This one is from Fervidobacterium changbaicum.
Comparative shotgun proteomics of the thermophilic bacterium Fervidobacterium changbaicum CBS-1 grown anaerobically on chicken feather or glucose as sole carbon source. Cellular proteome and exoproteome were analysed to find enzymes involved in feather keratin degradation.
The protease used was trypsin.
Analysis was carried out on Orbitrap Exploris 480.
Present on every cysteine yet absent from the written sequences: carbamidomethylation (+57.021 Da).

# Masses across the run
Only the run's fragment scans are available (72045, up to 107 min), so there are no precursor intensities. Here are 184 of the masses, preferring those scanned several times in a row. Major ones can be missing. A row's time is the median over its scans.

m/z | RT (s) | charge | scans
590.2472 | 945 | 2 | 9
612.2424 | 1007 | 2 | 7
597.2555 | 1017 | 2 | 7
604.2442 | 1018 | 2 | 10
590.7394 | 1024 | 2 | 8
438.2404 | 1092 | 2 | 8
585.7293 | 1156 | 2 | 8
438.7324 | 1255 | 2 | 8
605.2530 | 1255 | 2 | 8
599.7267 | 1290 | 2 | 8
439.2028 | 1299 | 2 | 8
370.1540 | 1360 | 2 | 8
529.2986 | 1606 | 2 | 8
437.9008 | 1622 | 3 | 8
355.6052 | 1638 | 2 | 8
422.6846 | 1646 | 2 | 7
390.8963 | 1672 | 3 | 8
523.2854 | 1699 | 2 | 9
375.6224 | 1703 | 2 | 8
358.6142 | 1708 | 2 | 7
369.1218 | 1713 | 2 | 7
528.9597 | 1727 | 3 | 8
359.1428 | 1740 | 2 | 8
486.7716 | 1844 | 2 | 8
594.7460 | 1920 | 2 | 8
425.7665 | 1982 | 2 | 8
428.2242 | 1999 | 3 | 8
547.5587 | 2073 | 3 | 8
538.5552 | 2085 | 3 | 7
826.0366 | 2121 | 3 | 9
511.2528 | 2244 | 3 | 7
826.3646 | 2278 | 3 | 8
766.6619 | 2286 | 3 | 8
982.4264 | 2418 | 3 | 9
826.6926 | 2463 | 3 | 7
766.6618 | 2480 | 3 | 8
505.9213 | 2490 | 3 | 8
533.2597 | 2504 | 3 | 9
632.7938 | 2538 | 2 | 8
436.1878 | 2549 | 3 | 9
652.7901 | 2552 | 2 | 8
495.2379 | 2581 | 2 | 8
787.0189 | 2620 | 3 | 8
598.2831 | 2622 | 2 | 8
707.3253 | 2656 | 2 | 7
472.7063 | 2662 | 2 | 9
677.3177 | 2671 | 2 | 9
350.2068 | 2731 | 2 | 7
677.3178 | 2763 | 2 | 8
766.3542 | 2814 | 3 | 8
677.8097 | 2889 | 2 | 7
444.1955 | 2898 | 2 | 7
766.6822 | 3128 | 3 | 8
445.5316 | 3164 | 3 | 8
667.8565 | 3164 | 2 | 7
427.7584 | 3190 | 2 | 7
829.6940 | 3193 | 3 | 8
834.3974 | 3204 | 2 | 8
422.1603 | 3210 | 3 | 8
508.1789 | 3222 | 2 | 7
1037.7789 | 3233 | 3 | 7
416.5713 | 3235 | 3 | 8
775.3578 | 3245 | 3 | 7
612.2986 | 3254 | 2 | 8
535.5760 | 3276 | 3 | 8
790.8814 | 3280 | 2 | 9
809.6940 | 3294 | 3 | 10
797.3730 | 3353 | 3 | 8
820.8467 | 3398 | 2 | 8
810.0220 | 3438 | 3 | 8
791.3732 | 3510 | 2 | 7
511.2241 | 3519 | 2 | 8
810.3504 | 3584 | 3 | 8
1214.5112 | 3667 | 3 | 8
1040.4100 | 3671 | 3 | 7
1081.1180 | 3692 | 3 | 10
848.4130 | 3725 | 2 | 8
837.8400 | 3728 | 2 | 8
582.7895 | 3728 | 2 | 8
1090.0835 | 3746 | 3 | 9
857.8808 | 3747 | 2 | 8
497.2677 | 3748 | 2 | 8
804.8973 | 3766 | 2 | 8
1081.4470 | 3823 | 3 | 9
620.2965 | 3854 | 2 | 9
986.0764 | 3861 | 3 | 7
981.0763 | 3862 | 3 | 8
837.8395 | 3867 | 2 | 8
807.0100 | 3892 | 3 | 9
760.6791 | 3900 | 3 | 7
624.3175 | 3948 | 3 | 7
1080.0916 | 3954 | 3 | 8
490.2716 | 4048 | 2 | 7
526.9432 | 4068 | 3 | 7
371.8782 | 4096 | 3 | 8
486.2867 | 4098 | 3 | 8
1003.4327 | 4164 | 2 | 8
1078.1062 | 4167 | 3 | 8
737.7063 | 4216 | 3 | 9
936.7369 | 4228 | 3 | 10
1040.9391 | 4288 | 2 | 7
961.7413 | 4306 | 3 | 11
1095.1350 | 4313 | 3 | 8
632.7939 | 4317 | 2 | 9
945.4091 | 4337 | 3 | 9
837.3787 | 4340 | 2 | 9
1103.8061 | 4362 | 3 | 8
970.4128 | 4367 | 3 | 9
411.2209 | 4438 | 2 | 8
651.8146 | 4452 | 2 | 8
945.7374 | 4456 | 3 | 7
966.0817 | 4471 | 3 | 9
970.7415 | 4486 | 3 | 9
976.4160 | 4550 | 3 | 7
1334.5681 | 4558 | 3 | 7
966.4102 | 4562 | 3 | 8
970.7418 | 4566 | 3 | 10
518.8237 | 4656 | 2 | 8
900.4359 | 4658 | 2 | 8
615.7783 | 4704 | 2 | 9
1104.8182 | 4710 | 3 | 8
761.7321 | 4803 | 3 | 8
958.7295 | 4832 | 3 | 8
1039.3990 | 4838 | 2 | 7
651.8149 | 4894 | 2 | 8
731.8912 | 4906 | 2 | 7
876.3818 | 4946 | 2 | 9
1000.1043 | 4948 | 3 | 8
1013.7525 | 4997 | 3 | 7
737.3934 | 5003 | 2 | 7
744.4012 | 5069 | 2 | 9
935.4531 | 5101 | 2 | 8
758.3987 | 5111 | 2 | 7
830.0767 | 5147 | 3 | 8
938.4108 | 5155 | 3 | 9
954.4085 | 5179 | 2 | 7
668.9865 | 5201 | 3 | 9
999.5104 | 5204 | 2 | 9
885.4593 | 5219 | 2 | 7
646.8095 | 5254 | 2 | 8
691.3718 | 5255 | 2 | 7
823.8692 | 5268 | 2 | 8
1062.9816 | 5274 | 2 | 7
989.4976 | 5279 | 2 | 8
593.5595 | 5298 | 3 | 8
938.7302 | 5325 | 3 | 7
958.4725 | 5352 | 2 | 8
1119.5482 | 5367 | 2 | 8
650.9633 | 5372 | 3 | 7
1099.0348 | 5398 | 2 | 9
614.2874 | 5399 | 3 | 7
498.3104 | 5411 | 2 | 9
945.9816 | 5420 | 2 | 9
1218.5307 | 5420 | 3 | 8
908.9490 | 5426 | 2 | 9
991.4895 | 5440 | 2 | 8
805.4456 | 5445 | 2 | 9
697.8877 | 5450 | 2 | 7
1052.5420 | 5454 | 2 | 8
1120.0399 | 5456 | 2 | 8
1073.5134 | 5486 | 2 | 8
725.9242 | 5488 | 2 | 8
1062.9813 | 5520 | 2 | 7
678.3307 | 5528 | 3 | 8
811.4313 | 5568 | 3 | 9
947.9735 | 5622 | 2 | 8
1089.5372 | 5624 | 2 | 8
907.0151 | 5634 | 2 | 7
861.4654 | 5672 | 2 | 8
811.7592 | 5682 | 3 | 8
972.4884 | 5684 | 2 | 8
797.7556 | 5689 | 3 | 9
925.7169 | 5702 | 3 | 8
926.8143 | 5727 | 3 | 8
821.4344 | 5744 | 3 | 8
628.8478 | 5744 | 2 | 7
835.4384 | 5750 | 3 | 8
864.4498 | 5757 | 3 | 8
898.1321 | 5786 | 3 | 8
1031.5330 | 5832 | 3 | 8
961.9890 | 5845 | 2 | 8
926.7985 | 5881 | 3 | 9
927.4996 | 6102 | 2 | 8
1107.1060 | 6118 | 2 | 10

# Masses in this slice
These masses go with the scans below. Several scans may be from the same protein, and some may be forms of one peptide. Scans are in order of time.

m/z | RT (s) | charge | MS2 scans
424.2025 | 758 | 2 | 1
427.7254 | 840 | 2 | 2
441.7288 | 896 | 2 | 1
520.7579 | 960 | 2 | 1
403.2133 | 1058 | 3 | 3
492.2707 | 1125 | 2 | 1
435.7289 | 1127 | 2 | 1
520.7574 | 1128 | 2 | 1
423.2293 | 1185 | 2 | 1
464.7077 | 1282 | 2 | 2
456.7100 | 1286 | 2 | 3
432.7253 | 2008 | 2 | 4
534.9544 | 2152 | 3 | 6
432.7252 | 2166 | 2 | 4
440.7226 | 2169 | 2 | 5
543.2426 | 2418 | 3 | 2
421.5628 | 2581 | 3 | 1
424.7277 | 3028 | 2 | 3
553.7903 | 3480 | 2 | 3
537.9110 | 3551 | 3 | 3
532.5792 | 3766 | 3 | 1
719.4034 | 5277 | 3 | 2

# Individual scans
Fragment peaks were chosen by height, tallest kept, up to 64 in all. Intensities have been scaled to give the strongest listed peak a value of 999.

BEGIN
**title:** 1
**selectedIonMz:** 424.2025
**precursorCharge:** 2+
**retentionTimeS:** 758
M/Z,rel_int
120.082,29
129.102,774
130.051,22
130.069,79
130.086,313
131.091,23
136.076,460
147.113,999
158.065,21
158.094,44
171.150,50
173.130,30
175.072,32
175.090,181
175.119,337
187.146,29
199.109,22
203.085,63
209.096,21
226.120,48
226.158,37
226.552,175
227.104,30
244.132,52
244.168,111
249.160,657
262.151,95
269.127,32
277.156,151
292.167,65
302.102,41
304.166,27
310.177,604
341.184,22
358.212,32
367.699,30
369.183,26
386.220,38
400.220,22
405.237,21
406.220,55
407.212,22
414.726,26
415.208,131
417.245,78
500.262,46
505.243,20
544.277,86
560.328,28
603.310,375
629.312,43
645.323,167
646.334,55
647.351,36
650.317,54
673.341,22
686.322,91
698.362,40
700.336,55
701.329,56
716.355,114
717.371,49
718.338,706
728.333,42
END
Ranked matches:
1) MATGENPK, confident, 99%
Protein: Amidohydrolase (CBS1_09760, A0ABX5QU55)
Fragment assignments: 129.102 y1-H2O | 130.086 y1-NH3 | 131.091 y1-NH3 13C | 147.113 y1 | 175.090 a2 | 203.085 b2 | 226.158 y2-H2O | 244.132 y4++ | 244.168 y2 | 341.184 y3-NH3 | 358.212 y3 | 415.208 prec-H2O++ | 544.277 y5 | 645.323 y6 | 698.362 y7-H2O | 716.355 y7

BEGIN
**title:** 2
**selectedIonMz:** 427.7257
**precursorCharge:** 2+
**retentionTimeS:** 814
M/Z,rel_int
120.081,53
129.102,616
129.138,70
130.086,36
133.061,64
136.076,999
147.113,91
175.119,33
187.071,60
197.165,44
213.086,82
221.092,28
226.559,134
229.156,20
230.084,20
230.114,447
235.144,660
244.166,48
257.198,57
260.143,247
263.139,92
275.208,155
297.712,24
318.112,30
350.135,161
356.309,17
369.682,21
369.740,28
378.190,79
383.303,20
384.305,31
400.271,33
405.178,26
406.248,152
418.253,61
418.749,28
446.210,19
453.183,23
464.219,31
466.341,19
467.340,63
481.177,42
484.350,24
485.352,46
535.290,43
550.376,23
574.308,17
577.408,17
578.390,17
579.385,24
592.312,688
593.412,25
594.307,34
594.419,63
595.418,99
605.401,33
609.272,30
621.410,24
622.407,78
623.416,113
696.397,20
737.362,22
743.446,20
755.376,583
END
Ranked matches:
1) VYGEMKK, confident, 99%
Protein: Amidohydrolase (CBS1_09760, A0ABX5QU55)
Fragment assignments: 129.102 y1-H2O | 130.086 y1-NH3 | 136.076 immonium Y | 147.113 y1 | 187.071 internal GE | 221.092 internal YG | 235.144 a2 | 257.198 y2-H2O | 260.143 internal MK | 263.139 b2 | 275.208 y2 | 318.112 internal GEM | 350.135 internal YGE | 369.682 y6-NH3++ | 378.190 y6++ | 406.248 y3 | 481.177 internal YGEM | 535.290 y4 | 592.312 y5 | 737.362 y6-H2O | 755.376 y6

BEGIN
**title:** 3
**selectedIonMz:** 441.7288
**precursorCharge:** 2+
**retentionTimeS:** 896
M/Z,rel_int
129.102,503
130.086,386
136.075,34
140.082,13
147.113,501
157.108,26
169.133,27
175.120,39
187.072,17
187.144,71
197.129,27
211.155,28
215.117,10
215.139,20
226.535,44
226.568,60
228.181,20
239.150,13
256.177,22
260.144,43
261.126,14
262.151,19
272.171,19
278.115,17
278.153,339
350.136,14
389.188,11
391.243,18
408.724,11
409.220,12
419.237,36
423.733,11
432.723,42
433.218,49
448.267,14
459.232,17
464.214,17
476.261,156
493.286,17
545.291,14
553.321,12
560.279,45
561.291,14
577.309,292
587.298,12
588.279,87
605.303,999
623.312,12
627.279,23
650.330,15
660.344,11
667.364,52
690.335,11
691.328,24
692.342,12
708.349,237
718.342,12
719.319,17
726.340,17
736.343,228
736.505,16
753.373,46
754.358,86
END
Ranked matches:
1) RVYGEMK, confident, 99%
Protein: Amidohydrolase (CBS1_09760, A0ABX5QU55)
Fragment assignments: 129.102 y1-H2O | 130.086 y1-NH3 | 136.075 immonium Y | 147.113 y1 | 187.072 internal GE | 228.181 a2 | 239.150 b2-NH3 | 256.177 b2 | 260.144 y2-H2O | 261.126 y2-NH3 | 278.153 y2 | 350.136 internal YGE | 389.188 y3-H2O | 391.243 a3 | 419.237 b3 | 432.723 prec-H2O++ | 433.218 prec-NH3++ | 448.267 a4 | 459.232 b4-NH3 | 464.214 y4 | 476.261 b4 | 577.309 a5 | 587.298 b5-H2O | 588.279 b5-NH3 | 605.303 b5 | 627.279 y5 | 708.349 a6 | 719.319 b6-NH3 | 736.343 b6

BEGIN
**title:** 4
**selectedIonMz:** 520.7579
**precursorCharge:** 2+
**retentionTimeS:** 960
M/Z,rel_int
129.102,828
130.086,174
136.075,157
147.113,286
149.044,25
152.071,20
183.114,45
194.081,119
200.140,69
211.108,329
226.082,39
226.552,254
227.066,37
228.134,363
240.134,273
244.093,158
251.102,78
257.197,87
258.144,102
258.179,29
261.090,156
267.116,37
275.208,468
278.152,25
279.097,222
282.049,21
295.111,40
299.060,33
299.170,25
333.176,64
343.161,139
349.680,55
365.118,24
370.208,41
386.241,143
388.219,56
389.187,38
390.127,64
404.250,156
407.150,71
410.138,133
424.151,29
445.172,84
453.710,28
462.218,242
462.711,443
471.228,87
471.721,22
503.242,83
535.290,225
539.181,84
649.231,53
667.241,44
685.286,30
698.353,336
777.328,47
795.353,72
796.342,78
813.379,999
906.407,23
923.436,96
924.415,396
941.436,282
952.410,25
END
Ranked matches:
1) VQDYMEKK, confident, 99%
Protein: Amidohydrolase (CBS1_09760, A0ABX5QU55)
Fragment assignments: 129.102 y1-H2O | 130.086 y1-NH3 | 136.075 immonium Y | 147.113 y1 | 200.140 a2 | 211.108 b2-NH3 | 228.134 b2 | 240.134 internal EK-H2O | 244.093 internal QD | 251.102 internal DY-CO | 257.197 y2-H2O | 258.144 internal EK | 258.179 y2-NH3 | 261.090 internal ME | 267.116 internal YM-CO | 275.208 y2 | 279.097 internal DY | 295.111 internal YM | 343.161 b3 | 349.680 y5++ | 386.241 y3-H2O | 389.187 internal MEK | 404.250 y3 | 410.138 internal DYM | 424.151 internal YME | 462.218 y7-H2O++ | 462.711 y7-NH3++ | 535.290 y4 | 539.181 internal DYME | 698.353 y5 | 813.379 y6 | 923.436 y7-H2O | 924.415 y7-NH3 | 941.436 y7

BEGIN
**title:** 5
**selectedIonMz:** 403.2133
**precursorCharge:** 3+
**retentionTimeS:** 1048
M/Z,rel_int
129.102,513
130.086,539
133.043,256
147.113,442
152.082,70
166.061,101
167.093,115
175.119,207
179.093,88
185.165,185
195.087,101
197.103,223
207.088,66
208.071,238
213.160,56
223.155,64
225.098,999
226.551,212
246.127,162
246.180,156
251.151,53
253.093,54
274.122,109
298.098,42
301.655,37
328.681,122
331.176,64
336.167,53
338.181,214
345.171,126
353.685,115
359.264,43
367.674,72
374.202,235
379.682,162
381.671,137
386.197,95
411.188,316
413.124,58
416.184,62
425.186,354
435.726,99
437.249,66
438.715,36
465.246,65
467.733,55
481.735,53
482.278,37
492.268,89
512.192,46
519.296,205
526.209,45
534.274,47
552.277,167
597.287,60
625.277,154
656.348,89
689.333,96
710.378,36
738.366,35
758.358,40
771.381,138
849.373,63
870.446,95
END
Ranked matches:
1) SHIVDHCIVK, confident, 99%
Protein: Amidohydrolase (CBS1_09760, A0ABX5QU55)
Fragment assignments: 129.102 y1-H2O | 130.086 y1-NH3 | 133.043 immonium C(cam) | 147.113 y1 | 185.165 internal IV-CO | 197.103 a2 | 207.088 b2-H2O | 213.160 internal IV | 223.155 internal HI-CO | 225.098 b2 | 246.127 internal CI-CO | 246.180 y2 | 251.151 internal HI | 253.093 internal DH | 274.122 internal CI | 298.098 internal HC | 328.681 y5++ | 336.167 b6-H2O++ | 338.181 b3 | 345.171 b6++ | 359.264 y3 | 374.202 y9+++ | 386.197 y6++ | 413.124 internal DHC | 416.184 b7-H2O++ | 425.186 b7++ | 435.726 y7++ | 437.249 b4 | 465.246 internal HIVD | 481.735 b8++ | 492.268 y8++ | 512.192 internal VDHC | 519.296 y4 | 526.209 internal DHCI | 534.274 b5-H2O | 552.277 b5 | 656.348 y5 | 689.333 b6 | 771.381 y6 | 849.373 b7 | 870.446 y7

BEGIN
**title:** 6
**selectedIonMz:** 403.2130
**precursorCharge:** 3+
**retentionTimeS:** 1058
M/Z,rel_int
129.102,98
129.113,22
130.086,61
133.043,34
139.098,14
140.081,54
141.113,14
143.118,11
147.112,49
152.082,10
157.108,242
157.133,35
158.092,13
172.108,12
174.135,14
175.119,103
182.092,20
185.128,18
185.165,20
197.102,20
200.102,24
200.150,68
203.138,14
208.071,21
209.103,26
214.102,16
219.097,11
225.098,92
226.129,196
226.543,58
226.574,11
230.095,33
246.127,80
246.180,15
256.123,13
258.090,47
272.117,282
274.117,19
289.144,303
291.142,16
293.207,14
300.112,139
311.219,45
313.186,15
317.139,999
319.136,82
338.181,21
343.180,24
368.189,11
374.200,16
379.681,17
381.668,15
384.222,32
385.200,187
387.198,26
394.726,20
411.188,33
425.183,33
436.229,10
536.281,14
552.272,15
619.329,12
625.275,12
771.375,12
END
Same precursor as scan 5 and at about the same time. Recurring here: that scan's b2, b3, b5, b7++, y1, y2, y6 and y9+++.
Ranked matches:
1) SHIVDHCIVK, probable, 90%
Protein: Amidohydrolase (CBS1_09760, A0ABX5QU55)
Fragment assignments: 129.102 y1-H2O | 130.086 y1-NH3 | 133.043 immonium C(cam) | 147.112 y1 | 197.102 a2 | 225.098 b2 | 246.180 y2 | 338.181 b3 | 374.200 y9+++ | 425.183 b7++ | 552.272 b5 | 771.375 y6

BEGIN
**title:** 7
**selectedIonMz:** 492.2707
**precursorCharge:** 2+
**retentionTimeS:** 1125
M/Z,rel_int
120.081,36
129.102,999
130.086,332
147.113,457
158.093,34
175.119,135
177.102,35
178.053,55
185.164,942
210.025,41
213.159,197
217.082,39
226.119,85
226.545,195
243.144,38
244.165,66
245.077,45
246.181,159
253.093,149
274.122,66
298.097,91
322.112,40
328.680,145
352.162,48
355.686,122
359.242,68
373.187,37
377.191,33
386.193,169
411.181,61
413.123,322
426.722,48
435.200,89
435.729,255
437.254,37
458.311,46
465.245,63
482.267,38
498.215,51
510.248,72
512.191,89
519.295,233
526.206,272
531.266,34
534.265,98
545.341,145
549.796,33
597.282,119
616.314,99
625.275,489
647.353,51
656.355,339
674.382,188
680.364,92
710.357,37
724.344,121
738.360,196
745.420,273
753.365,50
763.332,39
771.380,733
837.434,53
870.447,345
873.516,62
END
Relative to scan 6, the neutral mass is about 224.09 Da lighter. The peaks in common include scan 6's y1, y2 and y6.
Ranked matches:
1) IVDHCIVK, confident, 99%
Protein: Amidohydrolase (CBS1_09760, A0ABX5QU55)
Fragment assignments: 129.102 y1-H2O | 130.086 y1-NH3 | 147.113 y1 | 185.164 a2 | 213.159 b2 | 246.181 y2 | 253.093 internal DH | 274.122 internal CI | 298.097 internal HC | 328.680 y5++ | 352.162 internal VDH | 373.187 internal CIV | 377.191 y6-H2O++ | 386.193 y6++ | 411.181 internal HCI | 413.123 internal DHC | 426.722 y7-H2O++ | 435.729 y7++ | 437.254 a4 | 465.245 b4 | 510.248 internal HCIV | 512.191 internal VDHC | 519.295 y4 | 526.206 internal DHCI | 597.282 a5 | 625.275 b5 | 656.355 y5 | 738.360 b6 | 753.365 y6-H2O | 771.380 y6 | 837.434 b7 | 870.447 y7

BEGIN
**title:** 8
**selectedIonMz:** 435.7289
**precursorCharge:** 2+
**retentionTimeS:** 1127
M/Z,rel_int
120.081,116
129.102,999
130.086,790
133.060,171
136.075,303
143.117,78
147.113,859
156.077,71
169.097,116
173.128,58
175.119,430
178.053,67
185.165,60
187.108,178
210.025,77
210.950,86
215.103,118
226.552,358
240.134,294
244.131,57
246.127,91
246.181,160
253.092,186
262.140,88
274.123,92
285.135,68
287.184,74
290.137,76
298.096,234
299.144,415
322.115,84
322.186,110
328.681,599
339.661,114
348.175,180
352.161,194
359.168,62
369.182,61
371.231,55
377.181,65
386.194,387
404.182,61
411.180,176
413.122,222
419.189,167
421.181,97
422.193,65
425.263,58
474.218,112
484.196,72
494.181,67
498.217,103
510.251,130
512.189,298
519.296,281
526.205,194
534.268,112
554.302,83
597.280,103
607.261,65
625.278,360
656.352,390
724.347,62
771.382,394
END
Relative to scan 7, this peptide measures about 113.08 Da lighter. The peaks in common include that scan's y1, y2, y4, y5, y5++, y6 and y6++. Shifted by that mass: that scan's b4 to 352.161 (b3 here), b5 to 512.189 (b4 here), b6 to 625.278 (b5 here), b7 to 724.347 (b6 here).
Ranked matches:
1) VDHCIVK, confident, 99%
Protein: Amidohydrolase (CBS1_09760, A0ABX5QU55)
Fragment assignments: 129.102 y1-H2O | 130.086 y1-NH3 | 147.113 y1 | 187.108 a2 | 215.103 b2 | 246.127 internal CI-CO | 246.181 y2 | 253.092 internal DH | 274.123 internal CI | 298.096 internal HC | 328.681 y5++ | 352.161 b3 | 386.194 y6++ | 411.180 internal HCI | 413.122 internal DHC | 484.196 a4 | 494.181 b4-H2O | 510.251 internal HCIV | 512.189 b4 | 519.296 y4 | 526.205 internal DHCI | 597.280 a5 | 607.261 b5-H2O | 625.278 b5 | 656.352 y5 | 724.347 b6 | 771.382 y6

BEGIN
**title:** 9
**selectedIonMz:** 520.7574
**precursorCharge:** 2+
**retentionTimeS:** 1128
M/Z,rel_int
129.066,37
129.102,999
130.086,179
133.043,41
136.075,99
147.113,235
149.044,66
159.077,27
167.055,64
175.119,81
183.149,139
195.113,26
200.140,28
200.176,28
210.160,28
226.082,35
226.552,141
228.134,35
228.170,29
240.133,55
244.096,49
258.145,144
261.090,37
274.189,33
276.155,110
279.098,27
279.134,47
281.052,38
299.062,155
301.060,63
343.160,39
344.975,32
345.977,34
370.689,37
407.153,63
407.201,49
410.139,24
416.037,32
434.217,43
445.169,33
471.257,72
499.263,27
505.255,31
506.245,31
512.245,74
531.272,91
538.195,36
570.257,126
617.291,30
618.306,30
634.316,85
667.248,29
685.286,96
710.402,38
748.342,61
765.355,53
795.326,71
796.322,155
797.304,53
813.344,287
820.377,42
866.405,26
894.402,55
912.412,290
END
Ranked matches:
1) KVQDYMEK, confident, 99%
Protein: Amidohydrolase (CBS1_09760, A0ABX5QU55)
Fragment assignments: 129.102 y1-H2O | 130.086 y1-NH3 | 136.075 immonium Y | 147.113 y1 | 200.140 internal VQ-CO | 200.176 a2 | 210.160 b2-H2O | 228.134 internal VQ | 228.170 b2 | 258.145 y2-H2O | 261.090 internal ME | 276.155 y2 | 279.098 internal DY | 343.160 internal VQD | 407.153 internal QDY | 410.139 internal DYM | 471.257 b4 | 512.245 prec-NH3++ | 538.195 internal QDYM | 570.257 y4 | 617.291 b5-NH3 | 634.316 b5 | 685.286 y5 | 765.355 b6 | 795.326 y6-H2O | 796.322 y6-NH3 | 813.344 y6 | 866.405 a7 | 894.402 b7 | 912.412 y7

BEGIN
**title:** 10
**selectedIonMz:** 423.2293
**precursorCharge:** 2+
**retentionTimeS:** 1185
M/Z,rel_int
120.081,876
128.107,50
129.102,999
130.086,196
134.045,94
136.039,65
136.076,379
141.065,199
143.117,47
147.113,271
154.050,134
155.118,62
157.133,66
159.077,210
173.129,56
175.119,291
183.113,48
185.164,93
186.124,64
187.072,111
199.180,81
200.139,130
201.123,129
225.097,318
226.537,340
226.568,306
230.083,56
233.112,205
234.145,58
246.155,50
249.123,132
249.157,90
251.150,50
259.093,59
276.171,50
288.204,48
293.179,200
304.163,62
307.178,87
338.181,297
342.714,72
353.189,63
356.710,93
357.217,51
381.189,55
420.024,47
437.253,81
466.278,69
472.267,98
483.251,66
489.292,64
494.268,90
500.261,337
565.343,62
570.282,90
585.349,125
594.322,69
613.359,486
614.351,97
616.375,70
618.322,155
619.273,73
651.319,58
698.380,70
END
Ranked matches:
1) FKSHIVD, likely, 75%
Protein: Amidohydrolase (CBS1_09760, A0ABX5QU55), if the peptide is right
Fragment assignments: 120.081 immonium F | 134.045 y1 | 233.112 y2 | 276.171 b2 | 307.178 b5++ | 338.181 internal SHI | 353.189 internal KSH | 356.710 b6++ | 466.278 internal KSHI | 472.267 a4 | 483.251 y4 | 500.261 b4 | 570.282 y5 | 698.380 y6

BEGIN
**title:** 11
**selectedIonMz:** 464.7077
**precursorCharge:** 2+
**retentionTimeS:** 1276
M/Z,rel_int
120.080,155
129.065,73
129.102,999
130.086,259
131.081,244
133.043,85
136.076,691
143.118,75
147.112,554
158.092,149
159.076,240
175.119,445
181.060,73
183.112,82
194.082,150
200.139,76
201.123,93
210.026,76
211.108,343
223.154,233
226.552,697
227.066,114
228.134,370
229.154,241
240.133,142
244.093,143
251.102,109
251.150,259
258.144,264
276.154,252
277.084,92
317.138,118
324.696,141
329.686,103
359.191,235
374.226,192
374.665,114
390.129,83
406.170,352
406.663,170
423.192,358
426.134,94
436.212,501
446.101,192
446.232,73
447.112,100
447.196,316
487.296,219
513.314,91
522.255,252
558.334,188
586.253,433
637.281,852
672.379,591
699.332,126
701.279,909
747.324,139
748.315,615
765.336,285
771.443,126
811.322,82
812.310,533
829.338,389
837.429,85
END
Against scan 4, the neutral mass is about 112.10 Da lighter. Shared peaks include scan 4's b2 and y1. Shifted by that mass: that scan's y4 to 423.192 (y3 here), y5 to 586.253 (y4 here), y6 to 701.279 (y5 here), y7 to 829.338 (y6 here).
Ranked matches:
1) VQDYM[Oxidation]EK, confident, 99%
Protein: Amidohydrolase (CBS1_09760, A0ABX5QU55)
Fragment assignments: 129.102 y1-H2O | 130.086 y1-NH3 | 136.076 immonium Y | 147.112 y1 | 200.139 a2 | 211.108 b2-NH3 | 228.134 b2 | 258.144 y2-H2O | 276.154 y2 | 359.191 y3-CH4SO | 406.663 y6-NH3++ | 423.192 y3 | 426.134 internal DYM[Oxidation] | 522.255 y4-CH4SO | 586.253 y4 | 637.281 y5-CH4SO | 701.279 y5 | 765.336 y6-CH4SO | 811.322 y6-H2O | 812.310 y6-NH3 | 829.338 y6

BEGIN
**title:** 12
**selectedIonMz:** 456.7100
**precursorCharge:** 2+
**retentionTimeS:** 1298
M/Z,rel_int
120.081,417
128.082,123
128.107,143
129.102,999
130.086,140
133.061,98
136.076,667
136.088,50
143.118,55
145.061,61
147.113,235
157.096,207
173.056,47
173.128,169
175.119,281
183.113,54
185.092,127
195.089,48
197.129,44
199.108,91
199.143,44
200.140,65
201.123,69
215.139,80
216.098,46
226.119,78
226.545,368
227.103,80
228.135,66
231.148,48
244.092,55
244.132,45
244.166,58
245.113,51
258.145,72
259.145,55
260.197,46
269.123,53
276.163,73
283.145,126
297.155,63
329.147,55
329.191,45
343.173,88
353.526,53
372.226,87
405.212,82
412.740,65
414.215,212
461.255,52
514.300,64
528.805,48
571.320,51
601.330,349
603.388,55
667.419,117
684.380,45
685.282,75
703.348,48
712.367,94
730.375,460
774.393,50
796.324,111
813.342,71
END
Compared with scan 11, this peptide measures about 16.00 Da lighter. Shared peaks include scan 11's b2 and y1. Moved by the same mass: scan 11's y5 to 685.282, y6 to 813.342.
Ranked matches:
1) VQDYMEK, likely, 80%
Protein: Amidohydrolase (CBS1_09760, A0ABX5QU55), if the peptide is right
Fragment assignments: 129.102 y1-H2O | 130.086 y1-NH3 | 136.076 immonium Y | 147.113 y1 | 200.140 a2 | 228.135 b2 | 258.145 y2-H2O | 685.282 y5 | 796.324 y6-NH3 | 813.342 y6

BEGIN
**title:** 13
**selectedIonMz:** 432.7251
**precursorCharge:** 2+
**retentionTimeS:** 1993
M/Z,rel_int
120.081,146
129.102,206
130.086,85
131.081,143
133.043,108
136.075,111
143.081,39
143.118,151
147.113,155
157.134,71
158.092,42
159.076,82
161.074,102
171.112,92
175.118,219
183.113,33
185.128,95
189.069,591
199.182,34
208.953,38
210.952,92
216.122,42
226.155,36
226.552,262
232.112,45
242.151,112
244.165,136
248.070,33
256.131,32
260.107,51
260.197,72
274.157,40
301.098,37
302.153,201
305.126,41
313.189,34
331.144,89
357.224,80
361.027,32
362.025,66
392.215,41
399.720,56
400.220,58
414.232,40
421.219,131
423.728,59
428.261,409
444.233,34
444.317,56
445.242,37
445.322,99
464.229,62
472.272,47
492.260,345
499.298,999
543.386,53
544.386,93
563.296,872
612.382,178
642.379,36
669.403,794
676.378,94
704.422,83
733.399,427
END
Ranked matches:
1) MGIAAVM[Oxidation]R, confident, 99%
Protein: Amidohydrolase (CBS1_09760, A0ABX5QU55)
Fragment assignments: 158.092 y1-NH3 | 161.074 a2 | 175.118 y1 | 189.069 b2 | 242.151 internal GIA | 274.157 a3 | 302.153 b3 | 305.126 y2-NH3 | 357.224 y3-CH4SO | 421.219 y3 | 428.261 y4-CH4SO | 444.233 b5 | 492.260 y4 | 499.298 y5-CH4SO | 563.296 y5 | 612.382 y6-CH4SO | 669.403 y7-CH4SO | 676.378 y6 | 733.399 y7

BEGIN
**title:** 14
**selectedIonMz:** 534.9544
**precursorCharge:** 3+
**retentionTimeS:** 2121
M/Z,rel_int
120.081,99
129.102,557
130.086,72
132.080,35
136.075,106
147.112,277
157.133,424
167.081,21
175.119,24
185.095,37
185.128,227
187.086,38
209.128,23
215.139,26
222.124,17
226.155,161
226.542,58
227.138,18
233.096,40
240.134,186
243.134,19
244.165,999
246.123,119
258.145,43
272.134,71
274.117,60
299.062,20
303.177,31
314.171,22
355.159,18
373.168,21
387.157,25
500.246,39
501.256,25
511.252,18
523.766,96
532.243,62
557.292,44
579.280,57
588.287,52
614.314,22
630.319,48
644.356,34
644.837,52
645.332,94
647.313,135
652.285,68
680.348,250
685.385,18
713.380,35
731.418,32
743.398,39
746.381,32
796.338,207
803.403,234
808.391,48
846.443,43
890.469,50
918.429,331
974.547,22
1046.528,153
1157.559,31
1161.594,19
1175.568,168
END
Ranked matches:
1) ALEKDGVFLDRDPK, possible, 50%
2) AIEKDGVFLDRDPK, possible, 50%
Protein: Amidohydrolase (CBS1_09760, A0ABX5QU55)
Fragment assignments (best match): 120.081 immonium F | 129.102 y1-H2O | 130.086 y1-NH3 | 147.112 y1 | 157.133 a2 | 185.128 b2 | 215.139 internal LE-CO | 226.155 y2-H2O | 227.138 y2-NH3 | 240.134 internal EK-H2O | 243.134 internal LE | 244.165 y2 | 258.145 internal EK | 272.134 internal DR | 314.171 b3 | 355.159 internal EKD-H2O | 373.168 internal EKD | 500.246 internal LDRD | 557.292 b5 | 614.314 b6 | 630.319 y5 | 680.348 b12++ | 685.385 a7 | 713.380 b7 | 743.398 y6 | 890.469 y7 | 1161.594 y10

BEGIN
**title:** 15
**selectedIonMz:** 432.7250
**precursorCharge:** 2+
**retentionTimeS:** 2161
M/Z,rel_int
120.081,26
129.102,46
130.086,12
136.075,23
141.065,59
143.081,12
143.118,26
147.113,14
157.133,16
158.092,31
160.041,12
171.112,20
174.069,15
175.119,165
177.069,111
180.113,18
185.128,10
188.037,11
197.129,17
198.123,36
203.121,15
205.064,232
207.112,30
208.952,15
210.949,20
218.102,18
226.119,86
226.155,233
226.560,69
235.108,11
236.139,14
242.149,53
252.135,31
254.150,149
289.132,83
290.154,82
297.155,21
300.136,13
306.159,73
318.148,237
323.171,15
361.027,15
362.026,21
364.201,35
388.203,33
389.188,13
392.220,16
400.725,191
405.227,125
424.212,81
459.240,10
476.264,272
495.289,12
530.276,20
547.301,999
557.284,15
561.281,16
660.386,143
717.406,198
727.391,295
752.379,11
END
Ranked matches:
1) M[Oxidation]GIAAVMR, confident, 99%
Protein: Amidohydrolase (CBS1_09760, A0ABX5QU55)
Fragment assignments: 141.065 b2-CH4SO | 143.081 internal AA | 143.118 internal GI-CO | 157.133 internal IA-CO | 158.092 y1-NH3 | 171.112 internal GI | 175.119 y1 | 177.069 a2 | 185.128 internal IA | 205.064 b2 | 242.149 internal GIA | 254.150 b3-CH4SO | 289.132 y2-NH3 | 290.154 a3 | 300.136 b3-H2O | 306.159 y2 | 318.148 b3 | 388.203 y3-NH3 | 389.188 b4 | 400.725 prec-CH4SO++ | 405.227 y3 | 424.212 prec-NH3++ | 459.240 y4-NH3 | 476.264 y4 | 495.289 b6-CH4SO | 530.276 y5-NH3 | 547.301 y5 | 660.386 y6 | 717.406 y7

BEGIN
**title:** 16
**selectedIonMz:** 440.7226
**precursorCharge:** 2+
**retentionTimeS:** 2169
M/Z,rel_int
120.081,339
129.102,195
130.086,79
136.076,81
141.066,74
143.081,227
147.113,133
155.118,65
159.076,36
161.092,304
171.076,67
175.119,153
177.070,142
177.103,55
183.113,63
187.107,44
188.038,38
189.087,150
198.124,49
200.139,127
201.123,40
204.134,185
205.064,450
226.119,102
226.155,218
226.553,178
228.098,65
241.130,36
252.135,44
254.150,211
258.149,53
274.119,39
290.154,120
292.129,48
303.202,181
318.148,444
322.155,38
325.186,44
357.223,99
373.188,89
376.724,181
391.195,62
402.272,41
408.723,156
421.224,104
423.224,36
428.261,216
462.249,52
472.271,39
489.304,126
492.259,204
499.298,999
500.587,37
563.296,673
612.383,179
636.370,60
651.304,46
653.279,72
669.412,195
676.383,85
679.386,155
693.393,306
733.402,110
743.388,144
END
Relative to scan 13, the neutral mass is about 16.00 Da heavier. The peaks in common include that scan's y1, y3, y4, y5, y6 and y7. Shifted by that mass: scan 13's b2 to 205.064, b3 to 318.148.
Ranked matches:
1) M[Oxidation]GIAAVM[Oxidation]R, confident, 99%
Protein: Amidohydrolase (CBS1_09760, A0ABX5QU55)
Fragment assignments: 141.066 b2-CH4SO | 175.119 y1 | 177.070 a2 | 205.064 b2 | 254.150 b3-CH4SO | 290.154 a3 | 318.148 b3 | 322.155 y2 | 325.186 b4-CH4SO | 357.223 y3-CH4SO | 408.723 prec-CH4SO++ | 421.224 y3 | 428.261 y4-CH4SO | 492.259 y4 | 499.298 y5-CH4SO | 563.296 y5 | 612.383 y6-CH4SO | 676.383 y6 | 733.402 y7
Apparently also in the isolation window: STGFSVVGK, charge 2, m/z 441.24; its peaks: 147.113 y1 | 189.087 b2 | 204.134 y2 | 303.202 y3 | 402.272 y4 | 489.304 y5 | 636.370 y6 | 693.393 y7

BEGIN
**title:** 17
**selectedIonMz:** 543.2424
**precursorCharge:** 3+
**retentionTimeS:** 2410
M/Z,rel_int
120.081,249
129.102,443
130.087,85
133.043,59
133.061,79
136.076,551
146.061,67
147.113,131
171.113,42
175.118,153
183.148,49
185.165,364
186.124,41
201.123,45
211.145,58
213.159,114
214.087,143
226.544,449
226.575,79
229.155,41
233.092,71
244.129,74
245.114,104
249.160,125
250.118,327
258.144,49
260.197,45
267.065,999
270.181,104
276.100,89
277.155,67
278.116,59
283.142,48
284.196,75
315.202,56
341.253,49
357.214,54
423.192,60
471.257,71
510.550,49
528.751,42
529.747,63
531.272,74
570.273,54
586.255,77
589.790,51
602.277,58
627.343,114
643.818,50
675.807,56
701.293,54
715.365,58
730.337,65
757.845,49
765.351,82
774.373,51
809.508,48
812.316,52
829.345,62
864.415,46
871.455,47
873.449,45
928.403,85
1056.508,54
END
Relative to scan 11, the neutral mass is about 699.30 Da heavier. The peaks in common include that scan's y1, y3, y4, y5 and y6.
Ranked matches:
1) NYFM[Oxidation]KVQDYM[Oxidation]EK, confident, 99%
Protein: Amidohydrolase (CBS1_09760, A0ABX5QU55)
Fragment assignments: 120.081 immonium F | 129.102 y1-H2O | 130.087 y1-NH3 | 136.076 immonium Y | 147.113 y1 | 250.118 a2 | 258.144 y2-H2O | 278.116 b2 | 423.192 y3 | 471.257 internal KVQD | 528.751 y8++ | 570.273 y9-CH4SO++ | 586.255 y4 | 602.277 y9++ | 675.807 y10++ | 701.293 y5 | 812.316 y6-NH3 | 829.345 y6 | 864.415 y7-CH4SO | 928.403 y7 | 1056.508 y8

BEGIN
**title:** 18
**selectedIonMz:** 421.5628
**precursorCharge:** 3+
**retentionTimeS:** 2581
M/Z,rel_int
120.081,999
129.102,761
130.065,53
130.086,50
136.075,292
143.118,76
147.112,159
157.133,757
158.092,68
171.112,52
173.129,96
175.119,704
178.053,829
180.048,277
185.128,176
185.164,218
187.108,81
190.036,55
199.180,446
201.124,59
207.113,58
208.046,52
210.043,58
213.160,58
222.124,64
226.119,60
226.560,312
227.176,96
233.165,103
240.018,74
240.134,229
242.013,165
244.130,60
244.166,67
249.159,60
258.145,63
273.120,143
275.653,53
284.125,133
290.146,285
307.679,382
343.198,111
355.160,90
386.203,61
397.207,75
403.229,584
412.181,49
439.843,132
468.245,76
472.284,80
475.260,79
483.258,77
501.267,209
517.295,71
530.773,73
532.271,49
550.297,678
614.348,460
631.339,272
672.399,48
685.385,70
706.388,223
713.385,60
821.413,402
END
Ranked matches:
1) ALEKDGVFLDR, possible, 50%
2) AIEKDGVFLDR, possible, 50%
Protein: Amidohydrolase (CBS1_09760, A0ABX5QU55)
Fragment assignments (best match): 120.081 immonium F | 157.133 a2 | 158.092 y1-NH3 | 175.119 y1 | 185.128 b2 | 240.134 internal EK-H2O | 244.130 internal KD | 258.145 internal EK | 273.120 y2-NH3 | 275.653 y4++ | 290.146 y2 | 386.203 y3-NH3 | 403.229 y3 | 475.260 y8++ | 530.773 y9-H2O++ | 550.297 y4 | 685.385 a7 | 706.388 y6 | 713.385 b7 | 821.413 y7

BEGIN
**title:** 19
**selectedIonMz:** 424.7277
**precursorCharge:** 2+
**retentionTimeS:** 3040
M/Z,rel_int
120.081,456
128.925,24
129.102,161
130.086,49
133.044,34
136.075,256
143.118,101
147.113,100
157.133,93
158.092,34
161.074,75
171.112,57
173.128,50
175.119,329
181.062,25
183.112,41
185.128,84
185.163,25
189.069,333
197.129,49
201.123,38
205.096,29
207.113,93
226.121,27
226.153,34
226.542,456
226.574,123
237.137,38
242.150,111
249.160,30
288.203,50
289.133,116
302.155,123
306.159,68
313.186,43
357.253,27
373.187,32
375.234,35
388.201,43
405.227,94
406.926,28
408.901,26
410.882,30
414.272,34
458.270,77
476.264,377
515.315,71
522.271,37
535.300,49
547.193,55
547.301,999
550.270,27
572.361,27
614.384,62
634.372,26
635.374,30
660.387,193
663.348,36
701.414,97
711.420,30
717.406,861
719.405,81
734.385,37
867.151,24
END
Relative to scan 15, the neutral mass is about 15.99 Da lighter. Recurring here: that scan's y1, y2, y3, y4, y5, y6 and y7. Shifted by that mass: that scan's b2 to 189.069, b3 to 302.155, b4 to 373.187.
Ranked matches:
1) MGIAAVMR, confident, 99%
Protein: Amidohydrolase (CBS1_09760, A0ABX5QU55)
Fragment assignments: 143.118 internal GI-CO | 157.133 internal IA-CO | 158.092 y1-NH3 | 161.074 a2 | 171.112 internal GI | 175.119 y1 | 185.128 internal IA | 189.069 b2 | 242.150 internal GIA | 289.133 y2-NH3 | 302.155 b3 | 306.159 y2 | 313.186 internal GIAA | 373.187 b4 | 388.201 y3-NH3 | 405.227 y3 | 476.264 y4 | 547.301 y5 | 660.387 y6 | 717.406 y7

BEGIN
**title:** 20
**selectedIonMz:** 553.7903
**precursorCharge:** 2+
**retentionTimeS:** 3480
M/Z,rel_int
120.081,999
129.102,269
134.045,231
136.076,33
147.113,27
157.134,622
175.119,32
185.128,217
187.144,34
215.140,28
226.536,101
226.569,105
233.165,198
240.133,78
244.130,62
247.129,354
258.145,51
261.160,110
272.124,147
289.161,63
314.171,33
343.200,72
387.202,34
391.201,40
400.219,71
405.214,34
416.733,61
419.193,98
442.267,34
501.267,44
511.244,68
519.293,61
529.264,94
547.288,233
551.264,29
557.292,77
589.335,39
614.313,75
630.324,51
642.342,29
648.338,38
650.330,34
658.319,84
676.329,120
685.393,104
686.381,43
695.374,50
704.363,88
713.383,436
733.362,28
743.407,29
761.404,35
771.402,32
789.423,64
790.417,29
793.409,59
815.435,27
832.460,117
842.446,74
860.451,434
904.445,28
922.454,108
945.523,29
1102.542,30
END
Ranked matches:
1) ALEKDGVFLD, possible, 50%
2) AIEKDGVFLD, possible, 50%
Protein: Amidohydrolase (CBS1_09760, A0ABX5QU55)
Fragment assignments (best match): 120.081 immonium F | 134.045 y1 | 157.134 a2 | 185.128 b2 | 233.165 internal FL-CO | 240.133 internal EK-H2O | 244.130 internal KD | 247.129 y2 | 258.145 internal EK | 261.160 internal FL | 272.124 internal DGV | 314.171 b3 | 400.219 internal KDGV | 419.193 internal DGVF | 442.267 b4 | 557.292 b5 | 614.313 b6 | 695.374 b7-H2O | 713.383 b7 | 793.409 y7 | 832.460 a8 | 842.446 b8-H2O | 860.451 b8 | 904.445 y8-H2O | 922.454 y8

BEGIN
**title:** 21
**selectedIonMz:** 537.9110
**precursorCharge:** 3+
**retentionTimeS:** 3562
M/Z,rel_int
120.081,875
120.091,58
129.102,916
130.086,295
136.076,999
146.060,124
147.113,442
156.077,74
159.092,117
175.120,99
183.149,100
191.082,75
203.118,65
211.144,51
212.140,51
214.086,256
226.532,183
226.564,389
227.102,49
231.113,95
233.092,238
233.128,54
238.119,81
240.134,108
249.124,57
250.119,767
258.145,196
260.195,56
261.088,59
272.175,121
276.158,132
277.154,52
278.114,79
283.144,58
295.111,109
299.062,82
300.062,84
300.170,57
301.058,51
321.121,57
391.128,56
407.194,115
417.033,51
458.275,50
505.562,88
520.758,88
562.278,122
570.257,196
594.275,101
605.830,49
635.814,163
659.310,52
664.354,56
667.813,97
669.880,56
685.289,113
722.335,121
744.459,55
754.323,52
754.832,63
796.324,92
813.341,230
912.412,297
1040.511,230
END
Against scan 17, the neutral mass is about 15.99 Da lighter. Shared peaks include that scan's b2 and y1. Moved by the same mass: that scan's y3 to 407.194, y4 to 570.257, y5 to 685.289, y6 to 813.341, y7 to 912.412.
Ranked matches:
1) NYFM[Oxidation]KVQDYMEK, confident, 99%
Protein: Amidohydrolase (CBS1_09760, A0ABX5QU55)
Fragment assignments: 120.081 immonium F | 129.102 y1-H2O | 130.086 y1-NH3 | 136.076 immonium Y | 147.113 y1 | 250.119 a2 | 258.145 y2-H2O | 261.088 b2-NH3 | 276.158 y2 | 278.114 b2 | 295.111 internal FM[Oxidation] | 407.194 y3 | 520.758 y8++ | 562.278 y9-CH4SO++ | 570.257 y4 | 594.275 y9++ | 635.814 y10-CH4SO++ | 667.813 y10++ | 685.289 y5 | 796.324 y6-NH3 | 813.341 y6 | 912.412 y7 | 1040.511 y8

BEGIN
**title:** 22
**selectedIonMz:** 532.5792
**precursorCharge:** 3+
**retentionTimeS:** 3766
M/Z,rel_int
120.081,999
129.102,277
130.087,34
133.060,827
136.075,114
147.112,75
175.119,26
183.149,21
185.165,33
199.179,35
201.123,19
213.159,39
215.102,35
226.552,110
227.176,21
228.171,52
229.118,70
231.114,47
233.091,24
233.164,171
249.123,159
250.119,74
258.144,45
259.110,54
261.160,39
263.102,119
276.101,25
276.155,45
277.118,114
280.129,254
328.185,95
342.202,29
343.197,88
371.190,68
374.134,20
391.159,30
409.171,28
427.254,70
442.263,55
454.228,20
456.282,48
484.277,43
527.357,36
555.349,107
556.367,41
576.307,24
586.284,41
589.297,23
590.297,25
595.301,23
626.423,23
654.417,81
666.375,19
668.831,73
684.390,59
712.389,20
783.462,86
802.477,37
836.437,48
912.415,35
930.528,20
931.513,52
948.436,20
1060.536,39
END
Against scan 21, the neutral mass is about 16.00 Da lighter. Shared peaks include scan 21's y1, y2 and y7. Moved by the same mass, divided by the ion's charge: scan 21's y9++ to 586.284.
Ranked matches:
1) NYFMKVQDYMEK, probable, 90%
Protein: Amidohydrolase (CBS1_09760, A0ABX5QU55)
Fragment assignments: 120.081 immonium F | 129.102 y1-H2O | 130.087 y1-NH3 | 136.075 immonium Y | 147.112 y1 | 250.119 a2 | 258.144 y2-H2O | 276.155 y2 | 277.118 y4-NH3++ | 586.284 y9++ | 912.415 y7

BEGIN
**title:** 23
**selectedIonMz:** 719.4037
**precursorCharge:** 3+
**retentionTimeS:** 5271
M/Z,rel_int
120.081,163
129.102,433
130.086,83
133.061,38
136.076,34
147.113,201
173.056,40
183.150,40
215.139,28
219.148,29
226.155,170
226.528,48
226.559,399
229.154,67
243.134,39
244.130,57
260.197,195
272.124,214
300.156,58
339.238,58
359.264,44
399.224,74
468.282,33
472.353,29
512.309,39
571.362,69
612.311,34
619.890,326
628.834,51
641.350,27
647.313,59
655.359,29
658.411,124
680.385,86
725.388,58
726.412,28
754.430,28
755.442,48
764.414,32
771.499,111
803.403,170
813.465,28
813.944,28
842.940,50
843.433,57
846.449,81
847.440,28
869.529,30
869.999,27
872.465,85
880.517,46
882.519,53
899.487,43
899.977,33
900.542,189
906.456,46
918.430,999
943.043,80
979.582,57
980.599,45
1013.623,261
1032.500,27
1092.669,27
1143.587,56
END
Ranked matches:
1) DGVFLDRDPKLEIGELVLK, confident, 99%
Protein: Amidohydrolase (CBS1_09760, A0ABX5QU55)
Fragment assignments: 120.081 immonium F | 129.102 y1-H2O | 130.086 y1-NH3 | 147.113 y1 | 173.056 b2 | 215.139 internal LE-CO | 226.155 internal PK | 243.134 internal LE | 244.130 a3 | 260.197 y2 | 272.124 b3 | 300.156 internal EIG | 339.238 internal PKL | 359.264 y3 | 399.224 internal GELV | 468.282 internal PKLE | 472.353 y4 | 571.362 y10++ | 619.890 y11++ | 628.834 b11++ | 647.313 b6 | 658.411 y6 | 771.499 y7 | 803.403 b7 | 842.940 b15++ | 882.519 y8-H2O | 900.542 y8 | 918.430 b8 | 943.043 y16++ | 1013.623 y9 | 1143.587 b10

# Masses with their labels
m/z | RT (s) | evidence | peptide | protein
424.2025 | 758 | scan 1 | MATGENPK | Amidohydrolase (A0ABX5QU55)
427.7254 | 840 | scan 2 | VYGEMKK | Amidohydrolase (A0ABX5QU55)
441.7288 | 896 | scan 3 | RVYGEMK | Amidohydrolase (A0ABX5QU55)
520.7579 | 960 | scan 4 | VQDYMEKK | Amidohydrolase (A0ABX5QU55)
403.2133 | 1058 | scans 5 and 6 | SHIVDHCIVK | Amidohydrolase (A0ABX5QU55)
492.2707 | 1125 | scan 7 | IVDHCIVK | Amidohydrolase (A0ABX5QU55)
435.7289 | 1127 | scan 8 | VDHCIVK | Amidohydrolase (A0ABX5QU55)
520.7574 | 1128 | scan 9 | KVQDYMEK | Amidohydrolase (A0ABX5QU55)
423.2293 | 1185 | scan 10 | FKSHIVD (uncertain) | Amidohydrolase (A0ABX5QU55), if the peptide is right
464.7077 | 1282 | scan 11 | VQDYM[Oxidation]EK | Amidohydrolase (A0ABX5QU55)
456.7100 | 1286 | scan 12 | VQDYMEK (uncertain) | Amidohydrolase (A0ABX5QU55), if the peptide is right
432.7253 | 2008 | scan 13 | MGIAAVM[Oxidation]R | Amidohydrolase (A0ABX5QU55)
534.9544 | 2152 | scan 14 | ALEKDGVFLDRDPK (I or L uncertain) | Amidohydrolase (A0ABX5QU55)
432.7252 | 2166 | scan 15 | M[Oxidation]GIAAVMR | Amidohydrolase (A0ABX5QU55)
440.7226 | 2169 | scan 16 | M[Oxidation]GIAAVM[Oxidation]R | Amidohydrolase (A0ABX5QU55)
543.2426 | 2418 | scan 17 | NYFM[Oxidation]KVQDYM[Oxidation]EK | Amidohydrolase (A0ABX5QU55)
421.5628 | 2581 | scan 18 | ALEKDGVFLDR (I or L uncertain) | Amidohydrolase (A0ABX5QU55)
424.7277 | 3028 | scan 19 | MGIAAVMR | Amidohydrolase (A0ABX5QU55)
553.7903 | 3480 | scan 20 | ALEKDGVFLD (I or L uncertain) | Amidohydrolase (A0ABX5QU55)
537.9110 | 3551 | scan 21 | NYFM[Oxidation]KVQDYMEK | Amidohydrolase (A0ABX5QU55)
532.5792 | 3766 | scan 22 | NYFMKVQDYMEK | Amidohydrolase (A0ABX5QU55)
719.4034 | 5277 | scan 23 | DGVFLDRDPKLEIGELVLK | Amidohydrolase (A0ABX5QU55)

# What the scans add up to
- Scans 1, 2, 3, 4, 5, 6, 7, 8, 9, 11, 13, 14, 15, 16, 17, 18, 19, 20, 21, 22 and 23: 15 peptides of Amidohydrolase (CBS1_09760, A0ABX5QU55). These scans cover residues 133-142, 149-164, 170-190 and 193-215 of its 395 residues. Scans 10 and 12 may belong here too.